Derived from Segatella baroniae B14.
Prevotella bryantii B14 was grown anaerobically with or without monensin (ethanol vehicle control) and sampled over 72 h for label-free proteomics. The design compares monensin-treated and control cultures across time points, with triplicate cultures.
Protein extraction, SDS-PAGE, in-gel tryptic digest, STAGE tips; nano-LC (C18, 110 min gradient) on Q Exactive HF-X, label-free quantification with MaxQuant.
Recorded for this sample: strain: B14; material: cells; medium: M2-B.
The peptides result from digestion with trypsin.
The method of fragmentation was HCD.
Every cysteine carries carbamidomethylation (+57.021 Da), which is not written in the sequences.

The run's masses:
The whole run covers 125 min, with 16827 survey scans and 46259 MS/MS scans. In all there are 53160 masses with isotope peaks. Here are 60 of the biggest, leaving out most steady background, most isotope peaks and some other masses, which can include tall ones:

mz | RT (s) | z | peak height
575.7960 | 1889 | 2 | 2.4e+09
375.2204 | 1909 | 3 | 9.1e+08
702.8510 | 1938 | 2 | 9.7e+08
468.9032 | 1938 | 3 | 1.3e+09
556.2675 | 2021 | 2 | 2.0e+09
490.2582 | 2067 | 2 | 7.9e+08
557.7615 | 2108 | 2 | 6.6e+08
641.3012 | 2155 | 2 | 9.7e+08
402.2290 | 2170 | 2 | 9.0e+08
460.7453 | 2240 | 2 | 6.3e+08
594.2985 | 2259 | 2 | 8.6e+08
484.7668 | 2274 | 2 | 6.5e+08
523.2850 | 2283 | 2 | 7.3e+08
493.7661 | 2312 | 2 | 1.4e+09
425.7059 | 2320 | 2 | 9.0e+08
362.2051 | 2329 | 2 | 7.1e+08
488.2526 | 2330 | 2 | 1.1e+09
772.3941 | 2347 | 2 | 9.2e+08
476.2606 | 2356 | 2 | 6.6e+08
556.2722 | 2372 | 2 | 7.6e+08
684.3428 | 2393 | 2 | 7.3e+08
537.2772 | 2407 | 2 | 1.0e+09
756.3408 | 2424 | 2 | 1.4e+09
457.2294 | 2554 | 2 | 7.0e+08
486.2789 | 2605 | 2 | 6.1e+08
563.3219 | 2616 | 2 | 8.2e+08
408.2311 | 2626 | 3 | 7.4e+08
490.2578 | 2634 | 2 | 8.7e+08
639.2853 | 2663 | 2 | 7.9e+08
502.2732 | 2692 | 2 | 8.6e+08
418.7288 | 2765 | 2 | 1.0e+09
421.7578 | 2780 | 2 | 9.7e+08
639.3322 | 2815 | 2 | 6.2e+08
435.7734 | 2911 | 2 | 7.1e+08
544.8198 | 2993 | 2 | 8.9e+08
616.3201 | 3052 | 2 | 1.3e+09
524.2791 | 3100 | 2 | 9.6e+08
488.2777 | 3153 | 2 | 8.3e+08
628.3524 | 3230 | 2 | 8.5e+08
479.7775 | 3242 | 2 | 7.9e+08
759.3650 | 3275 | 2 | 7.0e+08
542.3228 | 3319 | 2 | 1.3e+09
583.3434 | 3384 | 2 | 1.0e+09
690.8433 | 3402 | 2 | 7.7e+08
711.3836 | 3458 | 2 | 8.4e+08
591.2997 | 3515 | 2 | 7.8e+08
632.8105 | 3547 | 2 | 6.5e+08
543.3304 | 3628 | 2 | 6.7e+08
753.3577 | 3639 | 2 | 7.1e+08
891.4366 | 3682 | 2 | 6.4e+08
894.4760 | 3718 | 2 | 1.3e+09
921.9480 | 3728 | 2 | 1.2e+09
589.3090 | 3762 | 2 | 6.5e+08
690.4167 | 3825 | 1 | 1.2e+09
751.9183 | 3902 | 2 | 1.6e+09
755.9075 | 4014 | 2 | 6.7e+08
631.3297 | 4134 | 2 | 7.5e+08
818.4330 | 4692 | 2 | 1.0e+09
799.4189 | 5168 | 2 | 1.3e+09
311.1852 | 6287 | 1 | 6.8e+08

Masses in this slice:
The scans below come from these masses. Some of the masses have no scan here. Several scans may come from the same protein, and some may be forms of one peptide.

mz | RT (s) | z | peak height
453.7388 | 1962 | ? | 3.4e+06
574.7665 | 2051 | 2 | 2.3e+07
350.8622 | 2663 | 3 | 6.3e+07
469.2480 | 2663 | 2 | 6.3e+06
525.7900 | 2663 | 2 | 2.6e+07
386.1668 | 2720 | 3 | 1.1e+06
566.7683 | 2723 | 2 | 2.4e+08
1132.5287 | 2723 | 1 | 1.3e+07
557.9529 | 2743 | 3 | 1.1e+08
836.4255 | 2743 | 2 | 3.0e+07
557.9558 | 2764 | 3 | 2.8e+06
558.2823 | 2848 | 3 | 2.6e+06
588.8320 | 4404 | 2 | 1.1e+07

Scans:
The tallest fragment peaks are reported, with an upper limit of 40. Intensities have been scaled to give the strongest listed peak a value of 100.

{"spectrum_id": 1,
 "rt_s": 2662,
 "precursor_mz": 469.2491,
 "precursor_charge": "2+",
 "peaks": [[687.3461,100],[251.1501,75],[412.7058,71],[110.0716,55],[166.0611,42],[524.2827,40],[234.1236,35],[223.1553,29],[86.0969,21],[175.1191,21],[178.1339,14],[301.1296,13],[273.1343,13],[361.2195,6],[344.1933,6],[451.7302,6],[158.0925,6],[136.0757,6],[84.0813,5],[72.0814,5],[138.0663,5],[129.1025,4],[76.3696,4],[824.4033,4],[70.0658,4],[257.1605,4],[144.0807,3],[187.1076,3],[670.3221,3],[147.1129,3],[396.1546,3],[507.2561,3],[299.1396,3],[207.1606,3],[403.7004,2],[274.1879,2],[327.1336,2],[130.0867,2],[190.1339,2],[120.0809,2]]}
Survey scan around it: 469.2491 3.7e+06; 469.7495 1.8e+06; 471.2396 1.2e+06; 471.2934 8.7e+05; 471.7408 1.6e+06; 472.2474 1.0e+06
Matches:
1. LHYYSVR - 99%
Protein: Putative SusD/RagB family protein (PBR_2392, D8DUB6, Segatella baroniae)
Annotated peaks: 72.0814 Imm-V | 86.0969 Imm-L/I | 110.0716 Imm-H | 136.0757 Imm-Y | 158.0925 y1-NH3 | 175.1191 y1 | 187.1076 internal SV | 223.1553 a2 | 251.1501 b2 | 257.1605 y2-NH3 | 273.1343 internal HY-CO | 274.1879 y2 | 299.1396 internal YY-CO | 301.1296 internal HY | 327.1336 internal YY | 344.1933 y3-NH3 | 361.2195 y3 | 403.7004 y6-H2O 2+ | 412.7058 y6 2+ | 507.2561 y4-NH3 | 524.2827 y4 | 670.3221 y5-NH3 | 687.3461 y5 | 824.4033 y6

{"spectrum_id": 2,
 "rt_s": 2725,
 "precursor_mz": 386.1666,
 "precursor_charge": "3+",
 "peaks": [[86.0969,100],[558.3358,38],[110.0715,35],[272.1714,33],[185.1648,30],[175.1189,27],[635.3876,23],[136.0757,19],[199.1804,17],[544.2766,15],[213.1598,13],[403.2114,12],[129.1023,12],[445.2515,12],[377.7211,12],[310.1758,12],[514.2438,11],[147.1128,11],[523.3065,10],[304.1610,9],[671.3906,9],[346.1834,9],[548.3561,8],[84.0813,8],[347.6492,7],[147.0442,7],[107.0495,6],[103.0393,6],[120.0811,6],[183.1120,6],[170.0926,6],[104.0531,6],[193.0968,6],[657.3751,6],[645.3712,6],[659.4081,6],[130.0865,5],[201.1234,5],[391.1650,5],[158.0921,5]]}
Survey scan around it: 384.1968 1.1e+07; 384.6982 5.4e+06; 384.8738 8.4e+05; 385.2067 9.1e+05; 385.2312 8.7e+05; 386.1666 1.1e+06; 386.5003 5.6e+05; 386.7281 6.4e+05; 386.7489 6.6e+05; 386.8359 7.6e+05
Matches:
1. LDESVGEMPR with an aluminium ion in place of three protons (+23.958 Da); the site is not settled - 35%
Protein: Putative SusD/RagB family protein (PBR_2392, D8DUB6, Segatella baroniae), if the peptide is right
Annotated peaks: 86.0969 Imm-L/I | 104.0531 Imm-M | 158.0921 y1-NH3 | 175.1189 y1 | 201.1234 a2 | 272.1714 y2 | 347.6492 y6-H2O 2+ | 391.1650 y7-H2O 2+ | 403.2114 y3

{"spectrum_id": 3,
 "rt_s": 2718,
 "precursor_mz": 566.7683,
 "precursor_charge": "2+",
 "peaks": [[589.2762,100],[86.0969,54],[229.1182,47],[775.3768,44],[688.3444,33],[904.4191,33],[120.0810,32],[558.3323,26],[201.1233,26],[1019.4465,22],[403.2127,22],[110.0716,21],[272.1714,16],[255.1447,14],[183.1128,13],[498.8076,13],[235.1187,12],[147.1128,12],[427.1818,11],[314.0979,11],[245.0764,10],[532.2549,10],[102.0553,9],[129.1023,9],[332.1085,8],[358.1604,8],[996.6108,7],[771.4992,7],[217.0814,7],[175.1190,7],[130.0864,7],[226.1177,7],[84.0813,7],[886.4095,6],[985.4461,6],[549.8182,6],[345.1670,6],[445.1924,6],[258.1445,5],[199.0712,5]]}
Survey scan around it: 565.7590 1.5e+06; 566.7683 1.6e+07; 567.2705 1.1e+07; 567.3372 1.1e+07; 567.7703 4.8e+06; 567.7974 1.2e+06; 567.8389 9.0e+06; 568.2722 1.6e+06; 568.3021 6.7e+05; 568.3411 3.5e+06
Matches:
1. LDESVGEMPR - 99%
Protein: Putative SusD/RagB family protein (PBR_2392, D8DUB6, Segatella baroniae)
Annotated peaks: 86.0969 Imm-L/I | 102.0553 Imm-E | 175.1190 y1 | 199.0712 internal ES-H2O | 201.1233 a2 | 217.0814 internal ES | 229.1182 b2 | 245.0764 internal DE | 255.1447 y2-NH3 | 272.1714 y2 | 314.0979 internal DES-H2O | 332.1085 internal DES | 358.1604 b3 | 403.2127 y3 | 427.1818 b4-H2O | 445.1924 b4 | 532.2549 y4 | 589.2762 y5 | 688.3444 y6 | 775.3768 y7 | 886.4095 y8-H2O | 904.4191 y8 | 1019.4465 y9

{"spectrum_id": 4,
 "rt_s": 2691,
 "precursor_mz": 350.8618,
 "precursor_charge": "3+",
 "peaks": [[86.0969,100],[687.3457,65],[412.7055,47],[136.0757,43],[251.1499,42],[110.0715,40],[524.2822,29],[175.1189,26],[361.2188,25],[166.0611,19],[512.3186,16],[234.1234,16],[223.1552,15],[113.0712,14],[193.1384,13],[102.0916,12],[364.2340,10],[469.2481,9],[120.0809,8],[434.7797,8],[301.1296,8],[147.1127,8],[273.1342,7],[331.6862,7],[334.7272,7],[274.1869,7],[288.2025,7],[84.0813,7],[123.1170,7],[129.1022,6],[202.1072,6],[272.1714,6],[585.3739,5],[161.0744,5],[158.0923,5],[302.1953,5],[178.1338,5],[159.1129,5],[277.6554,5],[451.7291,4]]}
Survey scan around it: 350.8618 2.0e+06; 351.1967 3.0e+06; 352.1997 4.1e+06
Relative to scan 1, this peptide measures about 113.08 Da heavier. The two peak together, so the shorter may have broken off the longer in the ion source. The peaks in common include scan 1's y1, y2, y3, y4, y5 and y6 2+. Moved by the same mass: scan 1's b2 to 364.2340 (b3 here).
Matches:
1. LLHYYSVR - 99%
Protein: Putative SusD/RagB family protein (PBR_2392, D8DUB6, Segatella baroniae)
Annotated peaks: 86.0969 Imm-L/I | 110.0715 Imm-H | 136.0757 Imm-Y | 158.0923 y1-NH3 | 175.1189 y1 | 223.1552 internal LH-CO | 251.1499 internal LH | 273.1342 internal HY-CO | 274.1869 y2 | 301.1296 internal HY | 361.2188 y3 | 364.2340 b3 | 412.7055 y6 2+ | 469.2481 y7 2+ | 524.2822 y4 | 687.3457 y5

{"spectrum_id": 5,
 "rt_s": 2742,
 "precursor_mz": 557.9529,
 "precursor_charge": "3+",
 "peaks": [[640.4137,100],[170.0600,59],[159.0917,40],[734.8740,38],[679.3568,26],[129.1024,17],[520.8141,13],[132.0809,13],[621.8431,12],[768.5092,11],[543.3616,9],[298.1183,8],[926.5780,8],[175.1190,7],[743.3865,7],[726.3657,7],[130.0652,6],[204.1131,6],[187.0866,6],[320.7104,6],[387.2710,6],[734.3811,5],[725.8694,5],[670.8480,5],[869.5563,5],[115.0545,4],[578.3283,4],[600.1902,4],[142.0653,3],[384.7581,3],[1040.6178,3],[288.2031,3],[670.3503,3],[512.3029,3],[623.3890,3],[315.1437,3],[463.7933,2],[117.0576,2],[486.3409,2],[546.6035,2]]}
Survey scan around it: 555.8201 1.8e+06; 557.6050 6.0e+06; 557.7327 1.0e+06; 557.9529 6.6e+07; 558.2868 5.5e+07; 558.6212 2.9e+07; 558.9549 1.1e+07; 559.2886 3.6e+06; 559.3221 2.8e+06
Matches:
1. WQDSDNGTKPGVVLR - 99%
Protein: Putative SusD/RagB family protein (PBR_2392, D8DUB6, Segatella baroniae)
Annotated peaks: 159.0917 Imm-W | 175.1190 y1 | 288.2031 y2 | 298.1183 b2-NH3 | 315.1437 b2 | 320.7104 y6 2+ | 384.7581 y7 2+ | 387.2710 y3 | 463.7933 y9 2+ | 486.3409 y4 | 512.3029 y10-NH3 2+ | 520.8141 y10 2+ | 543.3616 y5 | 578.3283 y11 2+ | 621.8431 y12 2+ | 623.3890 y6-NH3 | 640.4137 y6 | 670.3503 y13-H2O 2+ | 670.8480 y13-NH3 2+ | 679.3568 y13 2+ | 734.3811 y14-H2O 2+ | 734.8740 y14-NH3 2+ | 743.3865 y14 2+ | 768.5092 y7 | 869.5563 y8 | 926.5780 y9 | 1040.6178 y10

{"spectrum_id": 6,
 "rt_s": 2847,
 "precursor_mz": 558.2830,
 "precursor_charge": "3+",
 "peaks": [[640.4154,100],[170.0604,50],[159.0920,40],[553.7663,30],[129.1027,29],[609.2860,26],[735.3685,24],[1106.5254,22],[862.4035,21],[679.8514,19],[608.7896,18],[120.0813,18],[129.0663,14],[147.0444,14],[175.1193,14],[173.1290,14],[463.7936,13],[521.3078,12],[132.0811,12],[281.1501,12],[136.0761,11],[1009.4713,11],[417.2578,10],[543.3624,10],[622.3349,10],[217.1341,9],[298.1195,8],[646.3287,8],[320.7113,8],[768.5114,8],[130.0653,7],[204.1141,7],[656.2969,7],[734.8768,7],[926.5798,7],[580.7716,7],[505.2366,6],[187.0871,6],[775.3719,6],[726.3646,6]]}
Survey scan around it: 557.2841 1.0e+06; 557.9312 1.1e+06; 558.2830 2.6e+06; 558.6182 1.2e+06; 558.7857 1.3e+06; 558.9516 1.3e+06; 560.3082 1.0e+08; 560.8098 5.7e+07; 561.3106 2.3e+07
Compared with scan 5, this peptide measures about 0.99 Da heavier. The peaks in common include scan 5's y1, y5, y6, y6 2+, y7, y9 and y9 2+. Moved by the same mass, divided by the ion's charge: that scan's y10 2+ to 521.3078, y12 2+ to 622.3349, y13 2+ to 679.8514.
Matches:
1. WQDSDN[Deamidated]GTKPGVVLR - 99%
Protein: Putative SusD/RagB family protein (PBR_2392, D8DUB6, Segatella baroniae)
Annotated peaks: 159.0920 Imm-W | 175.1193 y1 | 298.1195 b2-NH3 | 320.7113 y6 2+ | 463.7936 y9 2+ | 521.3078 y10 2+ | 543.3624 y5 | 622.3349 y12 2+ | 640.4154 y6 | 679.8514 y13 2+ | 734.8768 y14-H2O 2+ | 735.3685 y14-NH3 2+ | 768.5114 y7 | 926.5798 y9

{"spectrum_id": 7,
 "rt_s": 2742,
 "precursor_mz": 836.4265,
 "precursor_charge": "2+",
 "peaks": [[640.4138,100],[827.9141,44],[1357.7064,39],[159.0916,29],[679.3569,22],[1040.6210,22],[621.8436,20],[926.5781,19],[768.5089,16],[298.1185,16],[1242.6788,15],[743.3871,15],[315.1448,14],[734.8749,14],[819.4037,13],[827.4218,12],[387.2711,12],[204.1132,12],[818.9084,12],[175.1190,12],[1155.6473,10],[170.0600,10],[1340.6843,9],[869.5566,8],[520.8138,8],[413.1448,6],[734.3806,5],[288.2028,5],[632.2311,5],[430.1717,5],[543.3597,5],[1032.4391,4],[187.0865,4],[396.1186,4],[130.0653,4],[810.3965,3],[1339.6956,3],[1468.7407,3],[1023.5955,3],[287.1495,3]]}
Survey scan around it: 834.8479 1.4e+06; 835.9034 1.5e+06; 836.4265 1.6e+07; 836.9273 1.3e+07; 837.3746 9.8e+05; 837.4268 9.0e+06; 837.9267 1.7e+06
Same neutral mass as scan 5, at another charge and at about the same time. Shared peaks include that scan's y7, y8, y9, y10, y10 2+, y12 2+, y13 2+ and y14 2+.
Matches:
1. WQDSDNGTKPGVVLR - 99%
Protein: Putative SusD/RagB family protein (PBR_2392, D8DUB6, Segatella baroniae)
Annotated peaks: 159.0916 Imm-W | 175.1190 y1 | 287.1495 a2 | 288.2028 y2 | 298.1185 b2-NH3 | 315.1448 b2 | 387.2711 y3 | 413.1448 b3-NH3 | 430.1717 b3 | 520.8138 y10 2+ | 543.3597 y5 | 621.8436 y12 2+ | 632.2311 b5 | 640.4138 y6 | 679.3569 y13 2+ | 734.3806 y14-H2O 2+ | 734.8749 y14-NH3 2+ | 743.3871 y14 2+ | 768.5089 y7 | 827.4218 prec-H2O 2+ | 827.9141 prec-NH3 2+ | 869.5566 y8 | 926.5781 y9 | 1023.5955 y10-NH3 | 1032.4391 b9 | 1040.6210 y10 | 1155.6473 y11 | 1242.6788 y12 | 1339.6956 y13-H2O | 1340.6843 y13-NH3 | 1357.7064 y13 | 1468.7407 y14-NH3

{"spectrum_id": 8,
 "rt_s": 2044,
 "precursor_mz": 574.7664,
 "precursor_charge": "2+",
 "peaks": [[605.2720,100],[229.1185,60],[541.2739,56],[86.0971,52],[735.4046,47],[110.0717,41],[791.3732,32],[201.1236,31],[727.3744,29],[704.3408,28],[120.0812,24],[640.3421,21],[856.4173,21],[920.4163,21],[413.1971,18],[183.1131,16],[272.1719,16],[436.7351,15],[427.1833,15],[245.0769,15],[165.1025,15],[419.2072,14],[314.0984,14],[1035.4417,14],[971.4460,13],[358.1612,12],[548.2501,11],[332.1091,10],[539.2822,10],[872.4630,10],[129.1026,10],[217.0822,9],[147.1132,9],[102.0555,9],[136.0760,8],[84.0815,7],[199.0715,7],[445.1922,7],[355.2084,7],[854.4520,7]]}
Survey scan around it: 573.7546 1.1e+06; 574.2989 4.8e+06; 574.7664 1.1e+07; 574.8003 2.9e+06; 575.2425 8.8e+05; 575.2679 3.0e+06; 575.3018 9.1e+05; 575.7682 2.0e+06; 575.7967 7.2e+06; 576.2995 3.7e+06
Relative to scan 3, the neutral mass is about 16.00 Da heavier. Shared peaks include that scan's b2, b3, b4 and y2. Moved by the same mass: that scan's y3 to 419.2072, y4 to 548.2501, y5 to 605.2720, y6 to 704.3408, y7 to 791.3732.
Matches:
1. LDESVGEM[Oxidation]PR - 99%
Protein: Putative SusD/RagB family protein (PBR_2392, D8DUB6, Segatella baroniae)
Annotated peaks: 86.0971 Imm-L/I | 102.0555 Imm-E | 199.0715 internal ES-H2O | 201.1236 a2 | 217.0822 internal ES | 229.1185 b2 | 245.0769 internal DE | 272.1719 y2 | 314.0984 internal DES-H2O | 332.1091 internal DES | 355.2084 y3-CH4SO | 358.1612 b3 | 419.2072 y3 | 427.1833 b4-H2O | 445.1922 b4 | 541.2739 y5-CH4SO | 548.2501 y4 | 605.2720 y5 | 640.3421 y6-CH4SO | 704.3408 y6 | 727.3744 y7-CH4SO | 791.3732 y7 | 856.4173 y8-CH4SO | 920.4163 y8 | 971.4460 y9-CH4SO | 1035.4417 y9

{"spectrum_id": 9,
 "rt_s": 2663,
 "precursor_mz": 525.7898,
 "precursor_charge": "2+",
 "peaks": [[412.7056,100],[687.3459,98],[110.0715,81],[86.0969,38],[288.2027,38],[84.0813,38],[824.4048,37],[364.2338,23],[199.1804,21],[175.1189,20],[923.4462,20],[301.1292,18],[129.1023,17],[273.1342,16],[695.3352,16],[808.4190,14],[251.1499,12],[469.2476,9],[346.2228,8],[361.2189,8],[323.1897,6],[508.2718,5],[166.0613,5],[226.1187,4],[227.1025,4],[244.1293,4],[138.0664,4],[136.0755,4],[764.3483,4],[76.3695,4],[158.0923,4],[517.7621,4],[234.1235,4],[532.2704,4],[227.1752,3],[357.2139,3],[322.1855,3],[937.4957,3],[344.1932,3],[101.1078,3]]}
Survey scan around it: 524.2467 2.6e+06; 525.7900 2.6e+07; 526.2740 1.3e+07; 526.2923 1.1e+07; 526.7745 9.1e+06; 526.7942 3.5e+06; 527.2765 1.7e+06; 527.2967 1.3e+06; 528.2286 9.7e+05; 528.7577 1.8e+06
Same neutral mass as scan 4, at another charge and at about the same time. Shared peaks include scan 4's b3, y1, y3, y5, y6 2+ and y7 2+.
Matches:
1. LLHYYSVR - 99%
Protein: Putative SusD/RagB family protein (PBR_2392, D8DUB6, Segatella baroniae)
Annotated peaks: 86.0969 Imm-L/I | 110.0715 Imm-H | 136.0755 Imm-Y | 158.0923 y1-NH3 | 175.1189 y1 | 199.1804 a2 | 227.1752 b2 | 251.1499 internal LH | 273.1342 internal HY-CO | 301.1292 internal HY | 344.1932 y3-NH3 | 346.2228 b3-H2O | 361.2189 y3 | 364.2338 b3 | 412.7056 y6 2+ | 469.2476 y7 2+ | 687.3459 y5 | 824.4048 y6 | 937.4957 y7
Probably mixed in: KDIYEDLR, charge 2, m/z 526.27; its peaks: 244.1293 b2 | 288.2027 y2 | 357.2139 b3 | 532.2704 y4 | 695.3352 y5 | 764.3483 b6 | 808.4190 y6 | 923.4462 y7

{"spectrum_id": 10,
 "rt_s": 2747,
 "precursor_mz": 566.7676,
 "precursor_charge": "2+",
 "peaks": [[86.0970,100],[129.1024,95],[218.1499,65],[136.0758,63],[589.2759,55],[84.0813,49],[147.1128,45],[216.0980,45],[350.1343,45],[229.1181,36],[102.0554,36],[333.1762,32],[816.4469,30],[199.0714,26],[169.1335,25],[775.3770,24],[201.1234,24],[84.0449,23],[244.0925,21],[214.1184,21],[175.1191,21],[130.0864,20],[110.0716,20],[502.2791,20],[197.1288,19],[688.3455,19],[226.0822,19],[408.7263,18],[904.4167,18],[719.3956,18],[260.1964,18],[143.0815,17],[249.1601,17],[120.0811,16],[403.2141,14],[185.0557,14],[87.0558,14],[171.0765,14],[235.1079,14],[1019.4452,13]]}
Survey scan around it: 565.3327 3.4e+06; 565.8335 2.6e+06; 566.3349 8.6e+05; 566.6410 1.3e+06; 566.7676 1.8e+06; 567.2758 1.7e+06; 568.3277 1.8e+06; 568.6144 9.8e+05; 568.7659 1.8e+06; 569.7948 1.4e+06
The same precursor as scan 3 and at about the same time. The peaks in common include that scan's b2, y1, y3, y5, y6, y7, y8 and y9.
Matches:
1. LDESVGEMPR - 99%
Protein: Putative SusD/RagB family protein (PBR_2392, D8DUB6, Segatella baroniae)
Annotated peaks: 84.0449 Imm-E-H2O | 86.0970 Imm-L/I | 102.0554 Imm-E | 175.1191 y1 | 201.1234 a2 | 229.1181 b2 | 403.2141 y3 | 589.2759 y5 | 688.3455 y6 | 775.3770 y7 | 904.4167 y8 | 1019.4452 y9

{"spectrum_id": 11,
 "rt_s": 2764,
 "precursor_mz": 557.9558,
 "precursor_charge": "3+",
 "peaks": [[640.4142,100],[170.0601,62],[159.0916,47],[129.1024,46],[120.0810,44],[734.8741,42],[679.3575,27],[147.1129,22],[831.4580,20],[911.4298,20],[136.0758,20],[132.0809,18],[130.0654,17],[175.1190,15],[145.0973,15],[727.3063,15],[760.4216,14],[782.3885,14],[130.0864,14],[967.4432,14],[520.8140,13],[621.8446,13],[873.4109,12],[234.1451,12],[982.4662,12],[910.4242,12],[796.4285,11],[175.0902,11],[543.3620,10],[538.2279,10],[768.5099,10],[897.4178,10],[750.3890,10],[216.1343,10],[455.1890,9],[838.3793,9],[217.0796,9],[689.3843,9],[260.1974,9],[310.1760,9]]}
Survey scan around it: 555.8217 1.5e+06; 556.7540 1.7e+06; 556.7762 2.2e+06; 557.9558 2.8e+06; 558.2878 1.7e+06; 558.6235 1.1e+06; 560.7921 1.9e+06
Same neutral mass as scan 7, at another charge and at about the same time. Shared peaks include that scan's y1, y5, y6, y7, y10 2+, y12 2+ and y13 2+.
Matches:
1. WQDSDNGTKPGVVLR - 90%
Protein: Putative SusD/RagB family protein (PBR_2392, D8DUB6, Segatella baroniae)
Annotated peaks: 159.0916 Imm-W | 175.1190 y1 | 520.8140 y10 2+ | 543.3620 y5 | 621.8446 y12 2+ | 640.4142 y6 | 679.3575 y13 2+ | 734.8741 y14-NH3 2+ | 768.5099 y7

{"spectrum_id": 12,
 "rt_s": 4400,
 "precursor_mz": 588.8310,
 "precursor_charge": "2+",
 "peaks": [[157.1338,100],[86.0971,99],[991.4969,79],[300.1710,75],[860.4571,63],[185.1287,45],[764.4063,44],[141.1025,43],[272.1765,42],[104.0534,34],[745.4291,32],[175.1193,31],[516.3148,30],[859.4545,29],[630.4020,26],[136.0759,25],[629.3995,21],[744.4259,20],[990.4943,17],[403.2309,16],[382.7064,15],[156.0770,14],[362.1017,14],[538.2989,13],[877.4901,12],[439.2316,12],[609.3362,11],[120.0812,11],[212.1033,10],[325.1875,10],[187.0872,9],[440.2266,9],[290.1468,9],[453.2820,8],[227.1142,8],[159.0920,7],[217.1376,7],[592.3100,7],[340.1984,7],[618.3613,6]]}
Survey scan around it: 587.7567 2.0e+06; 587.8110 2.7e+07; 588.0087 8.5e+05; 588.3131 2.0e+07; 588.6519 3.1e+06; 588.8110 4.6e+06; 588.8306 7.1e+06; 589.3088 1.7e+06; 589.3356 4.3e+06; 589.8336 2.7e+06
Matches:
1. IWLPNLNVAH - 99%
Protein: Putative SusD/RagB family protein (PBR_2392, D8DUB6, Segatella baroniae)
Annotated peaks: 86.0971 Imm-L/I | 156.0770 y1 | 159.0920 Imm-W | 227.1142 y2 | 272.1765 a2 | 300.1710 b2 | 325.1875 internal LPN | 382.7064 y7 2+ | 439.2316 internal PNLN | 440.2266 y4 | 538.2989 internal PNLNV | 609.3362 internal PNLNVA | 764.4063 y7 | 860.4571 y8-NH3 | 877.4901 y8

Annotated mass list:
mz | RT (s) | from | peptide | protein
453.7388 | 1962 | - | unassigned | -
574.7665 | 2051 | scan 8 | LDESVGEM[Oxidation]PR | Putative SusD/RagB family protein (D8DUB6)
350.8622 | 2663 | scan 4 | LLHYYSVR | Putative SusD/RagB family protein (D8DUB6)
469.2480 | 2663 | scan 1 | LHYYSVR | Putative SusD/RagB family protein (D8DUB6)
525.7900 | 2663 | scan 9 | LLHYYSVR | Putative SusD/RagB family protein (D8DUB6)
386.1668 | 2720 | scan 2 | LDESVGEMPR, carrying an aluminium ion in place of three protons (+23.958 Da) at an undetermined site (only a guess) | Putative SusD/RagB family protein (D8DUB6), if the peptide is right
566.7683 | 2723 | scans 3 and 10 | LDESVGEMPR | Putative SusD/RagB family protein (D8DUB6)
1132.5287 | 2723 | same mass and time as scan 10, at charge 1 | LDESVGEMPR | Putative SusD/RagB family protein (D8DUB6)
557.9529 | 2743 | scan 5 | WQDSDNGTKPGVVLR | Putative SusD/RagB family protein (D8DUB6)
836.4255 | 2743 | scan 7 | WQDSDNGTKPGVVLR | Putative SusD/RagB family protein (D8DUB6)
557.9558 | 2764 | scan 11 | WQDSDNGTKPGVVLR | Putative SusD/RagB family protein (D8DUB6)
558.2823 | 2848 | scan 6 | WQDSDN[Deamidated]GTKPGVVLR | Putative SusD/RagB family protein (D8DUB6)
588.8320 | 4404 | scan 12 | IWLPNLNVAH | Putative SusD/RagB family protein (D8DUB6)

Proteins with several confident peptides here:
- Scans 1, 3, 4, 5, 6, 7, 8, 9, 10, 11 and 12: 5 peptides of Putative SusD/RagB family protein (PBR_2392, D8DUB6, Segatella baroniae). These scans cover residues 144-176 and 209-218 of its 538 residues. Scan 2 may belong here too.